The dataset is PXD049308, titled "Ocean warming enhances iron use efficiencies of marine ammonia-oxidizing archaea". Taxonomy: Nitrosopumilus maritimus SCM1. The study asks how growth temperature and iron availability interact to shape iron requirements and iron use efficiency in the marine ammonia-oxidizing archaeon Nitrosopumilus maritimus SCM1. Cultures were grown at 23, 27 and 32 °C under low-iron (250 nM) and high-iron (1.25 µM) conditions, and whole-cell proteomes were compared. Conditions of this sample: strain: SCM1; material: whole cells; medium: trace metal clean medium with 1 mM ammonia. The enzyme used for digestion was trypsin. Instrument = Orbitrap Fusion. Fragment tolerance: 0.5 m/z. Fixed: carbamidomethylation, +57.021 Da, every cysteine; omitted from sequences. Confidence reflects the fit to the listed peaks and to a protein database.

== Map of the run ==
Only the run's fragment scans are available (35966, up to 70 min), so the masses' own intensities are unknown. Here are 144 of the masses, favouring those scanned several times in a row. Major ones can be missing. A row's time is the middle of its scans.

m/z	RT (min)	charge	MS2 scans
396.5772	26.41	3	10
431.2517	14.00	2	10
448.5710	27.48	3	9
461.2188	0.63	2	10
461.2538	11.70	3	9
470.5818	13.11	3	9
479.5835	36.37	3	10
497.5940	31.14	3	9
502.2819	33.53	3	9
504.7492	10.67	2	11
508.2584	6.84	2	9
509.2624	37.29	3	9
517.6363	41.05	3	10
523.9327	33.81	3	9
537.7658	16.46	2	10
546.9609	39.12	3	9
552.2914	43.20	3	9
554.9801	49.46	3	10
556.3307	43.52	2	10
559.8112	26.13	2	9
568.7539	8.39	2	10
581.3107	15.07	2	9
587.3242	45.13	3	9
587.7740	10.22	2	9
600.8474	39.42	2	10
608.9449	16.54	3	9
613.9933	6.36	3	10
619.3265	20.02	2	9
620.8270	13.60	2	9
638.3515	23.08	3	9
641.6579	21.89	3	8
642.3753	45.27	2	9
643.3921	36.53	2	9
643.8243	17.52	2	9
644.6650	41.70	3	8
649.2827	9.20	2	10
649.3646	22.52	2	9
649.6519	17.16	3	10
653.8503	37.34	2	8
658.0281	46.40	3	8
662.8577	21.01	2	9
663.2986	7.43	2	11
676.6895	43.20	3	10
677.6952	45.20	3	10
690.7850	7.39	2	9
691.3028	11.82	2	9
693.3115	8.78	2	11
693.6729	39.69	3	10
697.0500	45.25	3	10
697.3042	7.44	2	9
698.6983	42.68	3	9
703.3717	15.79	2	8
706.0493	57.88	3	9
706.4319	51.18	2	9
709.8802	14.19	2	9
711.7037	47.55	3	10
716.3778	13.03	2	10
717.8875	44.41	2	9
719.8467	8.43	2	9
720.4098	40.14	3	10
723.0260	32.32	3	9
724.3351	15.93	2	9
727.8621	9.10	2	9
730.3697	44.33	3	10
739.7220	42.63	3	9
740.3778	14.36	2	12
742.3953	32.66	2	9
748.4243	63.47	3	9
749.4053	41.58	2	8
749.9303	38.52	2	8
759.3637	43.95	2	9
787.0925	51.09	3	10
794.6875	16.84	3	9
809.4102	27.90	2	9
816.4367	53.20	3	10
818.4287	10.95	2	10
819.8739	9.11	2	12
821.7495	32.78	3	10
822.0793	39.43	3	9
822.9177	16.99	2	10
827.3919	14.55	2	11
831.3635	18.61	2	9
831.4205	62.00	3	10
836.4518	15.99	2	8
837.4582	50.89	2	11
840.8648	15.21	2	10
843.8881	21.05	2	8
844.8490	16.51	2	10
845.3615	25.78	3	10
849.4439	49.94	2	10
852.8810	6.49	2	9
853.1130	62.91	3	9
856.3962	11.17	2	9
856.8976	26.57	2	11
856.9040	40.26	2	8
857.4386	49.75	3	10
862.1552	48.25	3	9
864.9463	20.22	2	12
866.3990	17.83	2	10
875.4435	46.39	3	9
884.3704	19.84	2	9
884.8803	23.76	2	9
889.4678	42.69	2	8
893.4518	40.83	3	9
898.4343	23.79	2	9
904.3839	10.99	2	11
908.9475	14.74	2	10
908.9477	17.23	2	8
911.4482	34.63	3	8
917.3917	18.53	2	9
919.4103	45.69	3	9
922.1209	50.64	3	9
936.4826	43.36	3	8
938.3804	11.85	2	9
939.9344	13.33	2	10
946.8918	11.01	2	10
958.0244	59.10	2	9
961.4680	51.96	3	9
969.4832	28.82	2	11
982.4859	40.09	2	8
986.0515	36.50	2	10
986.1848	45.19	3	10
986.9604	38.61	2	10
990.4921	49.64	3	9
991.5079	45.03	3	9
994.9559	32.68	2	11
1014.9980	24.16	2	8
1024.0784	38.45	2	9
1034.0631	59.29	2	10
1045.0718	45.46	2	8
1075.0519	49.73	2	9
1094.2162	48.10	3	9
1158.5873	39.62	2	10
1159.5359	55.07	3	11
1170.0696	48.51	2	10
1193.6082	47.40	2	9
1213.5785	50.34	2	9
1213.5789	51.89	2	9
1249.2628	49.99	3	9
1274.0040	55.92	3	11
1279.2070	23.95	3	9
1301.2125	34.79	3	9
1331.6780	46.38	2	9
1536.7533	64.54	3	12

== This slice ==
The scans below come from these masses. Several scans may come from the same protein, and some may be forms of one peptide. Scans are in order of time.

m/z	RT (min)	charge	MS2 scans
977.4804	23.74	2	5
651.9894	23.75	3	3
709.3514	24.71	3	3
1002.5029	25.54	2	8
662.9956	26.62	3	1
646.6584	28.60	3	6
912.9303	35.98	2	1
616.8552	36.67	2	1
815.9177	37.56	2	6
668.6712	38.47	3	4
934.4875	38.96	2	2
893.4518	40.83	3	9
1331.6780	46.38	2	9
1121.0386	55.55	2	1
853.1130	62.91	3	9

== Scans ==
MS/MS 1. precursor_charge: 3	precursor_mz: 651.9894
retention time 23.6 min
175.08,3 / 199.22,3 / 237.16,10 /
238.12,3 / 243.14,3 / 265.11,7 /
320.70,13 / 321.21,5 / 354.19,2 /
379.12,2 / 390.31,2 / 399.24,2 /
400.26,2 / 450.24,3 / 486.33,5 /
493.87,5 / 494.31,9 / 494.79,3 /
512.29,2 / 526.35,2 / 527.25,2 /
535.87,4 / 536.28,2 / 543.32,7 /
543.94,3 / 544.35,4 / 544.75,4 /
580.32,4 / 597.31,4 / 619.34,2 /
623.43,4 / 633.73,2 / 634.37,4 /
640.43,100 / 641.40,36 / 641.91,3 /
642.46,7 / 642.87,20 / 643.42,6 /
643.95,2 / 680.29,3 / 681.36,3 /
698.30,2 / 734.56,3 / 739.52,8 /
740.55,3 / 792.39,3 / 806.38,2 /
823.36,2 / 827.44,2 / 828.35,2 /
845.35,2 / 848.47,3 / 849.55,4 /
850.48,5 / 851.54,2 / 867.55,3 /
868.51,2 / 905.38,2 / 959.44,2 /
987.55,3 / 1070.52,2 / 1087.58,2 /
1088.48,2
What each peak is:
ion	m/z
y1	175.08
a2	237.16
b2	265.11
y6++	320.70
b3	379.12
b4	450.24
y4	486.33
y5-NH3	526.35
y5	543.32
b5	597.31
y6-NH3	623.43
y6	640.43
y6 13C	641.40
b6-H2O	680.29
b6	698.30
y7	739.52
y7 13C	740.55
b7	845.35
y8-H2O	849.55
y8-NH3	850.48
y8-NH3 13C	851.54
y8	867.55
y8 13C	868.51
b8	959.44
b9	1087.58
b9 13C	1088.48
Rank 1: TYNAM[Oxidation]TFNQQVPGPTLR
Estimated probability: 99%
Source protein: Copper-containing nitrite reductase (Nmar_1667, A9A1P8)

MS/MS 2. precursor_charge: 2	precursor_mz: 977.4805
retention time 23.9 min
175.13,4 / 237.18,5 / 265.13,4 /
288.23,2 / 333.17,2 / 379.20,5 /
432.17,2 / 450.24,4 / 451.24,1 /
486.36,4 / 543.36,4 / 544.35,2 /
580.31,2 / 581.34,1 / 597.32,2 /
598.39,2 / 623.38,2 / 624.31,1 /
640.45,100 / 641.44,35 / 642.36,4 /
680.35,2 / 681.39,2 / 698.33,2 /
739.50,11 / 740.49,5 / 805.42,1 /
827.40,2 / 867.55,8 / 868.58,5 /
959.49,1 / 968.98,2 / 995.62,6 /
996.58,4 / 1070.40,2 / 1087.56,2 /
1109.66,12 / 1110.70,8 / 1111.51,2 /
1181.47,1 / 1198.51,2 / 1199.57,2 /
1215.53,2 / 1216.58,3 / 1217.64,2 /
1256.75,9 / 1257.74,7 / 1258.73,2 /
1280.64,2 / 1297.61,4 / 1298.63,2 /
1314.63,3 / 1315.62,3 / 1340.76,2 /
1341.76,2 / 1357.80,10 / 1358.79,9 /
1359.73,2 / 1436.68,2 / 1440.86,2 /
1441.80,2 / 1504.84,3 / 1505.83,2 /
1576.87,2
Same neutral mass as scan 1, at another charge and at about the same time. Shared peaks include that scan's b6, b8, y1, y4, y5, y6, y7 and y8.
What each peak is:
ion	m/z
y1	175.13
a2	237.18
b2	265.13
y2	288.23
b3	379.20
b4	450.24
b4 13C	451.24
y4	486.36
y5	543.36
b5	597.32
y6	640.45
y6 13C	641.44
b6-H2O	680.35
b6	698.33
y7	739.50
y7 13C	740.49
b7-H2O	827.40
y8	867.55
y8 13C	868.58
b8	959.49
y9	995.62
y9 13C	996.58
y10	1109.66
y10 13C	1110.70
b10-NH3	1198.51
b10	1215.53
y11	1256.75
y11 13C	1257.74
b11-NH3	1297.61
b11-NH3 13C	1298.63
b11	1314.63
b11 13C	1315.62
y12	1357.80
y12 13C	1358.79
y13	1504.84
y13 13C	1505.83
Rank 1: TYNAM[Oxidation]TFNQQVPGPTLR
Estimated probability: 99%
Source protein: Copper-containing nitrite reductase (Nmar_1667, A9A1P8)

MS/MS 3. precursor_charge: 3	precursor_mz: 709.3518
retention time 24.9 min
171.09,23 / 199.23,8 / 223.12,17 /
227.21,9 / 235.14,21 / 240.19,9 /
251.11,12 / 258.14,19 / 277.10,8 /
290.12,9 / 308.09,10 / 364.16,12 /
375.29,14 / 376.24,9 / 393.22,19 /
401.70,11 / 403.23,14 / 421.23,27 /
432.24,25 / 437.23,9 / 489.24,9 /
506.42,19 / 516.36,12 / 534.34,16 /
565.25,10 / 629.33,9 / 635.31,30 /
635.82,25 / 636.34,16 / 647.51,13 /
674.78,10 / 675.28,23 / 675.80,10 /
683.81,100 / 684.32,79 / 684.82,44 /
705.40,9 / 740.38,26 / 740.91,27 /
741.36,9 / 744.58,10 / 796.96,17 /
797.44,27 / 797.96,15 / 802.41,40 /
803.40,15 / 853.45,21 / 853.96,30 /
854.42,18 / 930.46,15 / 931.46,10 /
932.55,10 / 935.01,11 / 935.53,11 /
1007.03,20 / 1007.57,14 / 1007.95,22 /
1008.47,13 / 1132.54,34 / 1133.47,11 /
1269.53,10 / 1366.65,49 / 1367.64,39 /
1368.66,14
What each peak is:
ion	m/z
b2	171.09
b3-H2O	240.19
b3	258.14
a4	393.22
y7++	401.70
b4-H2O	403.23
b4	421.23
y3	432.24
b5-H2O	516.36
b5	534.34
b6-H2O	629.33
y11++	635.31
b6	647.51
y12++	683.81
y6	705.40
y13++	740.38
y14++	796.96
y7	802.41
y7 13C	803.40
y15++	853.45
y8	930.46
y8 13C	931.46
y16++	935.01
y18++	1007.03
y10	1132.54
y10 13C	1133.47
y11	1269.53
y12	1366.65
y12 13C	1367.64
Rank 1: IGSYILLPHSDQPSGEPCR
Estimated probability: 99%
Source protein: Translation initiation factor 5A (eif5a, A9A212)

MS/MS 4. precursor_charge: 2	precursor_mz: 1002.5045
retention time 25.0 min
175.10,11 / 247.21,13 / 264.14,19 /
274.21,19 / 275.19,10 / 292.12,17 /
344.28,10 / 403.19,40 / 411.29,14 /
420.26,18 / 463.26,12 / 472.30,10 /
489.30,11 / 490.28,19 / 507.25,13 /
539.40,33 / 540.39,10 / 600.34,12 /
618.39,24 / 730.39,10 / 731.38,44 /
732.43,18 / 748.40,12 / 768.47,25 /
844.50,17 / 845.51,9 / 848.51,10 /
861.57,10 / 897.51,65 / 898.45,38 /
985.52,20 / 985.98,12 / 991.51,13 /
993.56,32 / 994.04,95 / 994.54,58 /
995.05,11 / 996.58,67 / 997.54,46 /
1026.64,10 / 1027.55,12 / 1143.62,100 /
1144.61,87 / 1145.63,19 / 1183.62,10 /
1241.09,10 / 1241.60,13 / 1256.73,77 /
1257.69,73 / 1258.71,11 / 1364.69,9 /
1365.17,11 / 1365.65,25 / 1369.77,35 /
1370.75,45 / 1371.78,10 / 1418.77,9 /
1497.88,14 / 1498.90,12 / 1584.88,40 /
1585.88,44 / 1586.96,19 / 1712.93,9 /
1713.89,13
What each peak is:
ion	m/z
y1	175.10
a2	264.14
b2-H2O or y2	274.21
b2	292.12
b3-NH3	403.19
y3	411.29
b3	420.26
b4-H2O	489.30
b4-NH3	490.28
b4	507.25
y4	539.40
y4 13C	540.39
b5-NH3	618.39
b6-H2O	730.39
b6-NH3	731.38
b6-NH3 13C	732.43
b6	748.40
y6	768.47
b7-NH3	844.50
b7-NH3 13C	845.51
b7	861.57
y7	897.51
y7 13C	898.45
b8-NH3	991.51
precursor-H2O++	993.56
y8	996.58
y8 13C	997.54
y9	1143.62
y9 13C	1144.61
y10	1256.73
y10 13C	1257.69
y11	1369.77
y12	1497.88
y12 13C	1498.90
y13	1584.88
y13 13C	1585.88
y14 or b14-H2O	1712.93
b14-NH3	1713.89
Rank 1: QYQSQLLFVENDQHVR
Estimated probability: 99%
Source protein: Copper-containing nitrite reductase (Nmar_1667, A9A1P8)

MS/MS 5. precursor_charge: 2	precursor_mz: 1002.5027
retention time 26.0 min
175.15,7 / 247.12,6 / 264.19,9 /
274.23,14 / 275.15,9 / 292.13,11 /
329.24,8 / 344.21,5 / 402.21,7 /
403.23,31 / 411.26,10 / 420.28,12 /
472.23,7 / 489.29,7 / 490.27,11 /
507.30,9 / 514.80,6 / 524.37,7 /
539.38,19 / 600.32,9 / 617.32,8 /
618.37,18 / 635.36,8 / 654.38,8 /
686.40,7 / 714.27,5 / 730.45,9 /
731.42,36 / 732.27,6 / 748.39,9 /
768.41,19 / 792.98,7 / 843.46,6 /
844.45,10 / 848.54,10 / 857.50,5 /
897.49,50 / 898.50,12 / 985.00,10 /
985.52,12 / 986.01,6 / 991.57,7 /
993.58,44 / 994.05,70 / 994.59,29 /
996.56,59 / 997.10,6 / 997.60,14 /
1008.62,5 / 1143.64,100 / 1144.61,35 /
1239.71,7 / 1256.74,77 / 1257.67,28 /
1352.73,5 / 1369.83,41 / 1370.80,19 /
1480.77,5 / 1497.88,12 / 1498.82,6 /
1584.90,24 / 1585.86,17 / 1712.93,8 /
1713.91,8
The same precursor as scan 4. The peaks in common include scan 4's y6, y7, y8, y9, y10, y11, y12 and y13.
What each peak is:
ion	m/z
y1	175.15
a2	264.19
y2 or b2-H2O	274.23
b2	292.13
b3-H2O	402.21
b3-NH3	403.23
y3	411.26
b3	420.28
b4-H2O	489.29
b4-NH3	490.27
b4	507.30
y4	539.38
b5-H2O	617.32
b5-NH3	618.37
b5	635.36
y5	654.38
b6-H2O	730.45
b6-NH3	731.42
b6-NH3 13C	732.27
b6	748.39
y6	768.41
y13++	792.98
b7-H2O	843.46
b7-NH3	844.45
y7	897.49
y7 13C	898.50
b8-NH3	991.57
precursor-H2O++	993.58
y8	996.56
b8	1008.62
y9	1143.64
y9 13C	1144.61
y10-NH3	1239.71
y10	1256.74
y10 13C	1257.67
y11-NH3	1352.73
y11	1369.83
y11 13C	1370.80
y12-NH3	1480.77
y12	1497.88
y12 13C	1498.82
y13	1584.90
y13 13C	1585.86
y14	1712.93
Rank 1: QYQSQLLFVENDQHVR
Estimated probability: 99%
Source protein: Copper-containing nitrite reductase (Nmar_1667, A9A1P8)

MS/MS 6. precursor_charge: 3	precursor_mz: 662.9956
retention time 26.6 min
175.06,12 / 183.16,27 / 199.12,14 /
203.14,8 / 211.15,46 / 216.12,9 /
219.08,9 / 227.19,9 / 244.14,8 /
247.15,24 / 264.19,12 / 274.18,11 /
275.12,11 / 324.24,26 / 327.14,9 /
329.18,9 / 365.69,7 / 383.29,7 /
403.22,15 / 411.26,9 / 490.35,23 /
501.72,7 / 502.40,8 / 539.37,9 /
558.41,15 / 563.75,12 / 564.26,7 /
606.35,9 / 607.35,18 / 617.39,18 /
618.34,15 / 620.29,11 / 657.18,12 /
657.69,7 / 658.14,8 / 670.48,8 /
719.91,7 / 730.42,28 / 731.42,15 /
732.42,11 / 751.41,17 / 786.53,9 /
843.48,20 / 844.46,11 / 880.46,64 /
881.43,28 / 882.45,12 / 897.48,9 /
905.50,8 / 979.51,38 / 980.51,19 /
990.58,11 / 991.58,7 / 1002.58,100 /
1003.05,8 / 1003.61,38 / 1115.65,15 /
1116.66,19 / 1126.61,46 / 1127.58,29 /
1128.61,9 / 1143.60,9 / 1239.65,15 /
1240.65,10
Against scan 5, the neutral mass is about 17.03 Da lighter. Shared peaks include that scan's y1, y3, y4, y7 and y9. Moved by the same mass: that scan's b3 to 403.22, b4 to 490.35.
What each peak is:
ion	m/z
y1	175.06
a2	247.15
y2	274.18
b3	403.22
y3	411.26
b4	490.35
y4	539.37
precursor-H2O+++	657.18
y6-NH3	751.41
y7-NH3	880.46
y7-NH3 13C	881.43
y7	897.48
y8-NH3	979.51
y8-NH3 13C	980.51
y9-NH3	1126.61
y9-NH3 13C	1127.58
y9	1143.60
Rank 1: [Gln->pyro-Glu]-QYQSQLLFVENDQHVR
Estimated probability: 99%
Source protein: Copper-containing nitrite reductase (Nmar_1667, A9A1P8)

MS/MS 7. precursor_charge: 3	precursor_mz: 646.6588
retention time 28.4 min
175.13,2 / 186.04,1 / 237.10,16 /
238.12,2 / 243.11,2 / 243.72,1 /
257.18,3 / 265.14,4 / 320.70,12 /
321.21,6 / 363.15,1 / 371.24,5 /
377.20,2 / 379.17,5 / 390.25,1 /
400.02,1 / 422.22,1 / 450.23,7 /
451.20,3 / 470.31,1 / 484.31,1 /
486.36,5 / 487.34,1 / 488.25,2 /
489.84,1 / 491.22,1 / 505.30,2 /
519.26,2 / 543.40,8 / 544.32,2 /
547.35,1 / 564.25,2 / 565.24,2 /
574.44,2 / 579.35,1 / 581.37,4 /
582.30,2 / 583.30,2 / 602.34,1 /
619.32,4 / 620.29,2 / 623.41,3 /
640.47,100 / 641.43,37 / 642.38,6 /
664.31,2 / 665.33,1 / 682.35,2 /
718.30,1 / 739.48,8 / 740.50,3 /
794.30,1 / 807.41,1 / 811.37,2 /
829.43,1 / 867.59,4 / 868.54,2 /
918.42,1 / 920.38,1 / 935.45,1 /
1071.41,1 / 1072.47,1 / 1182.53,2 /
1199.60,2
Against scan 1, the neutral mass is about 15.99 Da lighter. Recurring here: that scan's b4, y1, y4, y5, y6, y6++, y7 and y8. Shifted by that mass: scan 1's b5 to 581.37, b6 to 682.35.
What each peak is:
ion	m/z
y1	175.13
a2	237.10
b2	265.14
y6++	320.70
y3-H2O	371.24
b3	379.17
b4	450.23
b4 13C	451.20
y4	486.36
y4 13C	487.34
y5	543.40
y5 13C	544.32
b5-NH3	564.25
b5	581.37
y6-NH3	623.41
y6	640.47
y6 13C	641.43
b6-H2O	664.31
b6	682.35
y7	739.48
y7 13C	740.50
b7-H2O	811.37
y8	867.59
y8 13C	868.54
b10	1199.60
Rank 1: TYNAMTFNQQVPGPTLR
Estimated probability: 99%
Source protein: Copper-containing nitrite reductase (Nmar_1667, A9A1P8)

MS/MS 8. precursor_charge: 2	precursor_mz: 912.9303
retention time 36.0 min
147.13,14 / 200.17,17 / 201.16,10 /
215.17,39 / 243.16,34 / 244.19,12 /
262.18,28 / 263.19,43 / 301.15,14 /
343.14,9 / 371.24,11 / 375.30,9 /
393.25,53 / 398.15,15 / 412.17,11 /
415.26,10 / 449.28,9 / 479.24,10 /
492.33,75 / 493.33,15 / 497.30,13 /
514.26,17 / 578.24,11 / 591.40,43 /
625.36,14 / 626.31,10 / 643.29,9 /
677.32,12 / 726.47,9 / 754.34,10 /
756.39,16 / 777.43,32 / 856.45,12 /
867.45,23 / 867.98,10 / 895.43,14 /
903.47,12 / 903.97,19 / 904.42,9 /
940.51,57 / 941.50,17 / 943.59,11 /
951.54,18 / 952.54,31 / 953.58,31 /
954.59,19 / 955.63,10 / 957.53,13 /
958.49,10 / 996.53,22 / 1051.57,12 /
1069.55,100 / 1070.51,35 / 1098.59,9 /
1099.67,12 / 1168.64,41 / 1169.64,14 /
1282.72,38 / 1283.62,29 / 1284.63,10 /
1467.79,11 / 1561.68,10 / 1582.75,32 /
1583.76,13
What each peak is:
ion	m/z
y1	147.13
a2	215.17
b2	243.16
y2	262.18
y3-H2O	375.30
y3	393.25
b4-NH3	398.15
b4	415.26
y4	492.33
y4 13C	493.33
y5	591.40
b7	756.39
y6	777.43
y14++	856.45
b8-H2O	867.45
precursor-H2O++	903.97
y7	940.51
y7 13C	941.50
y8-H2O	1051.57
y8	1069.55
y8 13C	1070.51
y9	1168.64
y9 13C	1169.64
y10	1282.72
y10 13C	1283.62
y12	1467.79
y13	1582.75
y13 13C	1583.76
Rank 1: LEN[Deamidated]GQNVEYWVVMDK
Estimated probability: 98%
Source protein: Translation initiation factor 5A (eif5a, A9A212)

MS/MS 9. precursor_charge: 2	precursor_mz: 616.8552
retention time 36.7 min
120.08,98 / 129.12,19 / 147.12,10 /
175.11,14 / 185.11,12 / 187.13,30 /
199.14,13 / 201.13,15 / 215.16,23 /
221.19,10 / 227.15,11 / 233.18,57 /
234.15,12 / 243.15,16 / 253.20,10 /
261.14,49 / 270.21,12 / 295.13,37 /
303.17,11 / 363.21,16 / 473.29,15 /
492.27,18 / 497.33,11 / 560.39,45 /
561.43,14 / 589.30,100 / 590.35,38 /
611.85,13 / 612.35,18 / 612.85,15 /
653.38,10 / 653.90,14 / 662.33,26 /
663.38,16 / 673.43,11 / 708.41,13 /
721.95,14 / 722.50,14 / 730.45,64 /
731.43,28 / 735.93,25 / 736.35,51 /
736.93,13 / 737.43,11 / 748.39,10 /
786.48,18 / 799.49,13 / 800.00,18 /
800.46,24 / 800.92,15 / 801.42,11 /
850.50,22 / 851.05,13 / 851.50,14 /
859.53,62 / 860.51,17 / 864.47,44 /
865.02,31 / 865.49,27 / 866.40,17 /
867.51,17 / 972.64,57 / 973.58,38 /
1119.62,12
What each peak is:
ion	m/z
imm. F	120.08
y1	175.11
a2	233.18
b2-H2O	243.15
b2	261.14
y3	303.17
y5	473.29
y6 or b5	560.39
y7 or b6	673.43
y8	730.45
y8 13C	731.43
b8-H2O	799.49
y9	859.53
y9 13C	860.51
y10	972.64
y10 13C	973.58
y11	1119.62
Rank 1: IFLEGLSGIGAR
Estimated probability: 99%
Source protein: tRNA (guanine(26)-N(2))-dimethyltransferase (Nmar_1394, A9A3M8)

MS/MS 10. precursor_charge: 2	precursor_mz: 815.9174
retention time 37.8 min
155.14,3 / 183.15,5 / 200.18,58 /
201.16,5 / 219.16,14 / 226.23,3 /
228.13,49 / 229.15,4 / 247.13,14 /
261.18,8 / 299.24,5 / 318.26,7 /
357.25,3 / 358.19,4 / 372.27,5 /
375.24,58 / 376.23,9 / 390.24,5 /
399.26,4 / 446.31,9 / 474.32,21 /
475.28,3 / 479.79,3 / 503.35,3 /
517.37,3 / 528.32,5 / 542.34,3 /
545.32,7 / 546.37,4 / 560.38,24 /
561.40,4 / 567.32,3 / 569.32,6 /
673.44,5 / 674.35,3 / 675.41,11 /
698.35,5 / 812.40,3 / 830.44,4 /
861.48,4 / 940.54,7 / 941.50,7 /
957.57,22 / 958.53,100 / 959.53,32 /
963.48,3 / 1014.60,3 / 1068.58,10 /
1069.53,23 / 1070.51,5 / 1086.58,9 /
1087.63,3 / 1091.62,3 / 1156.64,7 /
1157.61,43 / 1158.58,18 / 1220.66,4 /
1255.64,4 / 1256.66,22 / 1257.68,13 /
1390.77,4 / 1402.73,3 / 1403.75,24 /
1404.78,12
What each peak is:
ion	m/z
a2	200.18
b2	228.13
y2	261.18
b3-H2O	357.25
b3-NH3	358.19
y3-H2O	372.27
b3	375.24
b3 13C	376.23
y3	390.24
a4	446.31
b4	474.32
b4 13C	475.28
y8++	479.79
y4	503.35
a5	517.37
b5-NH3	528.32
y5-H2O	542.34
b5	545.32
y5	560.38
y5 13C	561.40
b6	673.44
y6	675.41
y7	861.48
y8-H2O	940.54
y8	958.53
y8 13C	959.53
y9-H2O	1068.58
y9-NH3	1069.53
y9-NH3 13C	1070.51
y9	1086.58
y9 13C	1087.63
y10	1157.61
y10 13C	1158.58
y11	1256.66
y11 13C	1257.68
y12	1403.75
y12 13C	1404.78
Rank 1: NIFVAQPWN[Deamidated]GLENK
Estimated probability: 99%
Source protein: Copper-containing nitrite reductase (Nmar_1667, A9A1P8)

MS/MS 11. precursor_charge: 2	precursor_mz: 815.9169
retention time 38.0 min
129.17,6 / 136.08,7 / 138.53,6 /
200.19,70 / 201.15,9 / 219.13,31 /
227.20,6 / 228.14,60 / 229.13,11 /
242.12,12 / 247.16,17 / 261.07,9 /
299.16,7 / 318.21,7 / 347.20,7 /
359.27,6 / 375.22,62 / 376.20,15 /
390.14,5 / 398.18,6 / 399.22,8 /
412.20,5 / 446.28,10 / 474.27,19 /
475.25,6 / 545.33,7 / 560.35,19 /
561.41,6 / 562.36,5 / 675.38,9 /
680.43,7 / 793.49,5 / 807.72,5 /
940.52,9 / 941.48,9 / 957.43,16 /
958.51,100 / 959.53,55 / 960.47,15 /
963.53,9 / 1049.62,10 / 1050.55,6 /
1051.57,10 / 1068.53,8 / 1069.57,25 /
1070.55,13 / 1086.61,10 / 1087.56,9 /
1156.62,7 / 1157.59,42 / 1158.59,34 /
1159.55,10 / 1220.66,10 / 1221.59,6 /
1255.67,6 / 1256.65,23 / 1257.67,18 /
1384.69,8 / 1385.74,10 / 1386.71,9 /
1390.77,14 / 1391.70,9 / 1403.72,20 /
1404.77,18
The same precursor as scan 10 and at about the same time. Shared peaks include that scan's y3, y5, y6, y8, y9, y10, y11 and y12.
What each peak is:
ion	m/z
y1-H2O	129.17
a2	200.19
b2	228.14
y2	261.07
a3	347.20
b3	375.22
b3 13C	376.20
y3	390.14
a4	446.28
b4	474.27
b4 13C	475.25
b5	545.33
y5	560.35
y5 13C	561.41
y6	675.38
y8-H2O	940.52
y8	958.51
y8 13C	959.53
y9-H2O	1068.53
y9-NH3	1069.57
y9-NH3 13C	1070.55
y9	1086.61
y9 13C	1087.56
y10	1157.59
y10 13C	1158.59
y11	1256.65
y11 13C	1257.67
y12-H2O	1385.74
y12	1403.72
y12 13C	1404.77
Rank 1: NIFVAQPWN[Deamidated]GLENK
Estimated probability: 99%
Source protein: Copper-containing nitrite reductase (Nmar_1667, A9A1P8)

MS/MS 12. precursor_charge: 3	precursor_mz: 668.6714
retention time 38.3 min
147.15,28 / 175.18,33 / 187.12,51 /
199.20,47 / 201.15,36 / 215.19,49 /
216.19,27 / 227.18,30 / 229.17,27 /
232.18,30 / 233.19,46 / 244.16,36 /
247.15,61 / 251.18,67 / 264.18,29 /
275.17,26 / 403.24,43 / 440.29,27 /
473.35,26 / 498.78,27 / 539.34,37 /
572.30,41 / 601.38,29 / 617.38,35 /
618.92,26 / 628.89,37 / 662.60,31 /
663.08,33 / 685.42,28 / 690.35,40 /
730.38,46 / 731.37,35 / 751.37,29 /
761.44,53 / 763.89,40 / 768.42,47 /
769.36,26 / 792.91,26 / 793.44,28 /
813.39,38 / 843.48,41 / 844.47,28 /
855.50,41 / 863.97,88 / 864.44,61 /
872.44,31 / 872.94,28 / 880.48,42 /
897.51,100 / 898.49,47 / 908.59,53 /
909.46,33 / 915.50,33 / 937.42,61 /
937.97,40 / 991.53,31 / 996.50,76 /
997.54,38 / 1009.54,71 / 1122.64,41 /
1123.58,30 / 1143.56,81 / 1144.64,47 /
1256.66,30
The same neutral mass as scan 5, at another charge, but 12 min later. The peaks in common include scan 5's y1, y4, y6, y7, y8, y9, y10 and y13++.
What each peak is:
ion	m/z
y1	175.18
a2	264.18
b2-NH3	275.17
y8++	498.78
y4	539.34
y9++	572.30
b10++	618.92
y10++	628.89
precursor-H2O+++	663.08
y11++	685.42
y6-NH3	751.37
y6	768.42
y6 13C	769.36
y13++	792.91
y7	897.51
y7 13C	898.49
b15++	915.50
y8	996.50
y8 13C	997.54
y9	1143.56
y9 13C	1144.64
y10	1256.66
Rank 1: QYQSQLLFVENDQHVR
Estimated probability: 99%
Source protein: Copper-containing nitrite reductase (Nmar_1667, A9A1P8)

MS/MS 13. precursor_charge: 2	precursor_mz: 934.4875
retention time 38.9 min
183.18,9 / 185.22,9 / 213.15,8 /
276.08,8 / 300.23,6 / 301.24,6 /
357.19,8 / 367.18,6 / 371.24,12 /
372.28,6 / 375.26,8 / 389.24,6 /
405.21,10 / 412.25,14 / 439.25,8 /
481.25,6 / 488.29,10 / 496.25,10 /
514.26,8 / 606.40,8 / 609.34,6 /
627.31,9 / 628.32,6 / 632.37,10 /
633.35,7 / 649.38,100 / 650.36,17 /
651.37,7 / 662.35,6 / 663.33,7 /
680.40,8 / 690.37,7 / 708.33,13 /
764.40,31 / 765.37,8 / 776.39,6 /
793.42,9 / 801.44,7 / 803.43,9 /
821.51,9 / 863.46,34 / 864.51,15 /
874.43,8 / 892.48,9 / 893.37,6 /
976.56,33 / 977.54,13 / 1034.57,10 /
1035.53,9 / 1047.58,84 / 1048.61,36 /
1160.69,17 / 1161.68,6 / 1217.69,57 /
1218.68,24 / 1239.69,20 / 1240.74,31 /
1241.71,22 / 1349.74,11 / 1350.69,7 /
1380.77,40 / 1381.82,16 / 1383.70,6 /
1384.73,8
What each peak is:
ion	m/z
a2	185.22
b2	213.15
b3	300.23
b4	357.19
y3	367.18
y4	481.25
b5	488.29
y12++	609.34
y6-NH3	632.37
y6	649.38
y6 13C	650.36
b6	651.37
a7	680.40
b7-H2O	690.37
b7	708.33
y7	764.40
y7 13C	765.37
a8	793.42
b8-H2O	803.43
b8	821.51
y8	863.46
y8 13C	864.51
b9-H2O	874.43
b9	892.48
b9 13C	893.37
y9	976.56
y9 13C	977.54
y10	1047.58
y10 13C	1048.61
y11	1160.69
y11 13C	1161.68
y12	1217.69
y12 13C	1218.68
y13	1380.77
y13 13C	1381.82
Rank 1: VLSGMYGIAIVDPANGYK
Estimated probability: 99%
Source protein: Copper-containing nitrite reductase (Nmar_1667, A9A1P8)

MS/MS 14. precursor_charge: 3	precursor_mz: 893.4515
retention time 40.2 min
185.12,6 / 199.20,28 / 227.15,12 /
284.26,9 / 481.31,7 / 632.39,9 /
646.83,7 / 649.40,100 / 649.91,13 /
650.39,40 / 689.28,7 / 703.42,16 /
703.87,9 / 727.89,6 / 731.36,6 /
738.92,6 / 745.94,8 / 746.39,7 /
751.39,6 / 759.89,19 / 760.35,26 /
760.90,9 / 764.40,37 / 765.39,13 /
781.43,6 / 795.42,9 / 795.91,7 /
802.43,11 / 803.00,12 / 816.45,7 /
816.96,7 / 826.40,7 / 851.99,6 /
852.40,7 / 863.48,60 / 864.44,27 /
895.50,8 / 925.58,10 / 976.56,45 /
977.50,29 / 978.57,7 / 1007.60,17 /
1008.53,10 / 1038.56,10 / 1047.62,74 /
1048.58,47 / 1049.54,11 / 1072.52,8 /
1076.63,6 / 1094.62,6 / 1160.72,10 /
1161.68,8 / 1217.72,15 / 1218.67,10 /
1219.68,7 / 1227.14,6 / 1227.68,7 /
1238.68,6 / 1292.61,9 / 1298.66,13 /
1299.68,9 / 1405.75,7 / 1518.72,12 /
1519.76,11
Relative to scan 13, the neutral mass is about 810.37 Da heavier. The peaks in common include scan 13's y4, y6, y7, y8, y9, y10, y11 and y12. Shifted by that mass: scan 13's b5 to 1298.66 (b12 here), b7 to 1518.72 (b14 here).
What each peak is:
ion	m/z
a2	199.20
b2	227.15
b3	284.26
y4	481.31
y6-NH3	632.39
y6	649.40
b12++	649.91
b13++	731.36
y7-H2O	746.39
b14++	760.35
y7	764.40
y7 13C	765.39
b7	795.42
b15++	816.45
b16++	851.99
y8	863.48
y8 13C	864.44
y9	976.56
y9 13C	977.50
b9	1007.60
b9 13C	1008.53
y10	1047.62
y10 13C	1048.58
b10-H2O	1076.63
b10	1094.62
y11	1160.72
y11 13C	1161.68
y12	1217.72
y12 13C	1218.67
b12	1298.66
b12 13C	1299.68
b14	1518.72
b14 13C	1519.76
Rank 1: LIGMDQHVLSGM[Oxidation]YGIAIVDPANGYK
Estimated probability: 99%
Source protein: Copper-containing nitrite reductase (Nmar_1667, A9A1P8)

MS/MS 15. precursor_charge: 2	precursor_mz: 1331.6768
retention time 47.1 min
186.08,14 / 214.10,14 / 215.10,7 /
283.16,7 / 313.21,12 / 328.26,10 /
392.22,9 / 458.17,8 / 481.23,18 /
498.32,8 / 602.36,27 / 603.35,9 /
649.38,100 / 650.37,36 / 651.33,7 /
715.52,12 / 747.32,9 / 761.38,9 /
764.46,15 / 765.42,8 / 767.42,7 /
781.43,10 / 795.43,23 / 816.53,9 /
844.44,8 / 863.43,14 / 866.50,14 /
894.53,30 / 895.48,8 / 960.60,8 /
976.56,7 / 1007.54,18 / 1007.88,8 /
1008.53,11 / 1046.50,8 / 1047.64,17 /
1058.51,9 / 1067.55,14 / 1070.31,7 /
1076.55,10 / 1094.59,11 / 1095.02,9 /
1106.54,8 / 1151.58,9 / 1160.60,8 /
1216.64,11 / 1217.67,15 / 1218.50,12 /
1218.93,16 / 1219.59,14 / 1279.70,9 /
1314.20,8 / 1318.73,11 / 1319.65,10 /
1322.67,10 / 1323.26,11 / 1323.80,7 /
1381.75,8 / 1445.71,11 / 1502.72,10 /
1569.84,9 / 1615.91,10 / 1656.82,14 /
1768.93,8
Against scan 14, this peptide measures about 15.99 Da lighter. Recurring here: scan 14's y4, y6, y7, y8, y9, y10, y11 and y12. Moved by the same mass: scan 14's b14 to 1502.72.
What each peak is:
ion	m/z
y4	481.23
y6	649.38
y6 13C	650.37
y7-NH3	747.32
y7	764.46
y7 13C	765.42
a7	767.42
b7	795.43
y8	863.43
a8	866.50
b8	894.53
b8 13C	895.48
y9	976.56
b9	1007.54
y10	1047.64
b10-H2O	1076.55
b10	1094.59
b11	1151.58
y11	1160.60
y12	1217.67
y12 13C	1218.50
y23++	1218.93
precursor-H2O++	1322.67
b13	1445.71
b14	1502.72
b15	1615.91
y17	1768.93
Rank 1: LIGMDQHVLSGMYGIAIVDPANGYK
Estimated probability: 99%
Source protein: Copper-containing nitrite reductase (Nmar_1667, A9A1P8)

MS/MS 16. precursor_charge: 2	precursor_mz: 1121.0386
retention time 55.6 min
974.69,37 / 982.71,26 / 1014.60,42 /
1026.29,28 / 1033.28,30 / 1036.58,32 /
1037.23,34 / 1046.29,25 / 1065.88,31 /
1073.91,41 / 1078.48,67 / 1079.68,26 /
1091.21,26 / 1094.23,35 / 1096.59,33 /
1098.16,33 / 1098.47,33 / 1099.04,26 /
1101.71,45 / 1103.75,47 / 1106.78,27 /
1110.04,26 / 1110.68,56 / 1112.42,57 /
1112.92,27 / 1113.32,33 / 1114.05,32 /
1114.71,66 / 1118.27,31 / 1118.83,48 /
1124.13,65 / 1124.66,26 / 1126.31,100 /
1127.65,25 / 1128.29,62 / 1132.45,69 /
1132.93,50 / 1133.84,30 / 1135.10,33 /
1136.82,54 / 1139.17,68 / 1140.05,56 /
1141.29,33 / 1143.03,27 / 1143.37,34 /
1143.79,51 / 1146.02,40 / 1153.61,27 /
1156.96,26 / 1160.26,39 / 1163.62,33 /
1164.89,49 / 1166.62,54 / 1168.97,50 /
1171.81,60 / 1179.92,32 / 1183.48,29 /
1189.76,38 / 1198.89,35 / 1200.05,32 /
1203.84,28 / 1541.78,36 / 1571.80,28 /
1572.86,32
What each peak is:
ion	m/z
precursor-H2O++	1112.42
y10	1153.61
y14	1541.78
Rank 1: GSIVDIDPFGSPAAFFDCGIR
Estimated probability: 60%
Source protein: tRNA (guanine(26)-N(2))-dimethyltransferase (Nmar_1394, A9A3M8), if the peptide is right

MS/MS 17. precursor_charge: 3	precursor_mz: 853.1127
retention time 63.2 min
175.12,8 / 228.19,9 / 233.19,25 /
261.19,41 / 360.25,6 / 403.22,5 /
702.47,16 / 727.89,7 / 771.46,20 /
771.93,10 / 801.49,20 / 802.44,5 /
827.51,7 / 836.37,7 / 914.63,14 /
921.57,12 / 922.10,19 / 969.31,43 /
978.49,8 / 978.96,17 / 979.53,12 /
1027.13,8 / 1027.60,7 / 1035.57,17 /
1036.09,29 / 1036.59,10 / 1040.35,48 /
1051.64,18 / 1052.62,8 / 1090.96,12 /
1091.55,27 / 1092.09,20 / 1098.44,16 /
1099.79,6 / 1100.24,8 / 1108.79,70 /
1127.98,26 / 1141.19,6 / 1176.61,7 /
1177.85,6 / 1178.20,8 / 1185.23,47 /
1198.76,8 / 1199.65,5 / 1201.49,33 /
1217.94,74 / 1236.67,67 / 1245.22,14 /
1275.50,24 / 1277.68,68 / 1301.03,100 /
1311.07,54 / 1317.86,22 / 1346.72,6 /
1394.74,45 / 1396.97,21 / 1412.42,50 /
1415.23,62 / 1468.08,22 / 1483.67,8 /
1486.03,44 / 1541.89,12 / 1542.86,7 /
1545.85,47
What each peak is:
ion	m/z
y1	175.12
a2	233.19
b2	261.19
b3	360.25
y3	403.22
y6	702.47
y13++	771.46
y7	801.49
y7 13C	802.44
y14++	836.37
y8	914.63
y16++	921.57
y17++	978.96
y18++	1035.57
y9	1051.64
y9 13C	1052.62
y19++	1099.79
y10	1198.76
y10 13C	1199.65
y13	1541.89
y13 13C	1542.86
Rank 1: LFVQNNGNEPVFFHIVGEILDR
Estimated probability: 99%
Source protein: Copper-containing nitrite reductase (Nmar_1667, A9A1P8)

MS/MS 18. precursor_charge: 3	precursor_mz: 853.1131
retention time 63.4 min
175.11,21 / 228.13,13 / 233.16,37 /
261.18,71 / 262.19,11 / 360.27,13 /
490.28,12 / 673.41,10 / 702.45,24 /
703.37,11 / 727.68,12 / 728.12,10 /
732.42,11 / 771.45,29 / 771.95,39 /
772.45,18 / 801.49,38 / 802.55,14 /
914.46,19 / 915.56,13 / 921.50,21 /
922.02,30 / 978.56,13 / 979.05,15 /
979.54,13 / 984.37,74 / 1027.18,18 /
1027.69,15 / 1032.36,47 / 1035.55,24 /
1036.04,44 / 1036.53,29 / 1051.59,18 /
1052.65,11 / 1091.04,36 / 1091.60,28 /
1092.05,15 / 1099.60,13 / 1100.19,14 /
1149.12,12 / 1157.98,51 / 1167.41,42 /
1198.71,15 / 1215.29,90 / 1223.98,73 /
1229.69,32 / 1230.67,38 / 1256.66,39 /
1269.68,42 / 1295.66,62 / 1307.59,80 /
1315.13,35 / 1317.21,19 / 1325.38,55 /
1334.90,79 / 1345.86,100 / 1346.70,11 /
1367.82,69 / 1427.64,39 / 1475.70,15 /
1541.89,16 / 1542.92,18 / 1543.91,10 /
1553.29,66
The same precursor as scan 17 and at about the same time. Recurring here: scan 17's y9, y10, y13, y13++, y16++, y17++, y18++ and y19++.
What each peak is:
ion	m/z
y1	175.11
a2	233.16
b2	261.18
b3	360.27
y11++	673.41
y6	702.45
y6 13C	703.37
y13++	771.45
y7	801.49
y7 13C	802.55
y8	914.46
y8 13C	915.56
y16++	921.50
y17++	978.56
y18++	1035.55
y9	1051.59
y9 13C	1052.65
y19++	1099.60
y20++	1149.12
y10	1198.71
y11	1345.86
y11 13C	1346.70
y13	1541.89
y13 13C	1542.92
Rank 1: LFVQNNGNEPVFFHIVGEILDR
Estimated probability: 99%
Source protein: Copper-containing nitrite reductase (Nmar_1667, A9A1P8)

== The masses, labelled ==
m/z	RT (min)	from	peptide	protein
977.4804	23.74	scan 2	TYNAM[Oxidation]TFNQQVPGPTLR	Copper-containing nitrite reductase (A9A1P8)
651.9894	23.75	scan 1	TYNAM[Oxidation]TFNQQVPGPTLR	Copper-containing nitrite reductase (A9A1P8)
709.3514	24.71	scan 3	IGSYILLPHSDQPSGEPCR	eif5a
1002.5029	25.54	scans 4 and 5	QYQSQLLFVENDQHVR	Copper-containing nitrite reductase (A9A1P8)
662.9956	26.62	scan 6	[Gln->pyro-Glu]-QYQSQLLFVENDQHVR	Copper-containing nitrite reductase (A9A1P8)
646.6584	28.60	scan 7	TYNAMTFNQQVPGPTLR	Copper-containing nitrite reductase (A9A1P8)
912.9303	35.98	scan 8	LEN[Deamidated]GQNVEYWVVMDK	eif5a
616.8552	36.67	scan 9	IFLEGLSGIGAR	tRNA (guanine(26)-N(2))-dimethyltransferase (A9A3M8)
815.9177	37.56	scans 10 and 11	NIFVAQPWN[Deamidated]GLENK	Copper-containing nitrite reductase (A9A1P8)
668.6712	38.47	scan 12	QYQSQLLFVENDQHVR	Copper-containing nitrite reductase (A9A1P8)
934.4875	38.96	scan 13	VLSGMYGIAIVDPANGYK	Copper-containing nitrite reductase (A9A1P8)
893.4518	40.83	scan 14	LIGMDQHVLSGM[Oxidation]YGIAIVDPANGYK	Copper-containing nitrite reductase (A9A1P8)
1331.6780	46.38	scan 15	LIGMDQHVLSGMYGIAIVDPANGYK	Copper-containing nitrite reductase (A9A1P8)
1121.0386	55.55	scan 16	GSIVDIDPFGSPAAFFDCGIR (uncertain)	tRNA (guanine(26)-N(2))-dimethyltransferase (A9A3M8), if the peptide is right
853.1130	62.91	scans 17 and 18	LFVQNNGNEPVFFHIVGEILDR	Copper-containing nitrite reductase (A9A1P8)

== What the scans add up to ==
- Scans 1, 2, 4, 5, 6, 7, 10, 11, 12, 13, 14, 15, 17 and 18: 6 peptides of Copper-containing nitrite reductase (Nmar_1667, A9A1P8). These scans cover residues 97-113, 178-202 and 281-332 of its 470 residues.
- Scans 3 and 8: 2 peptides of Translation initiation factor 5A (eif5a, A9A212). These scans cover residues 12-30 and 114-128 of its 136 residues.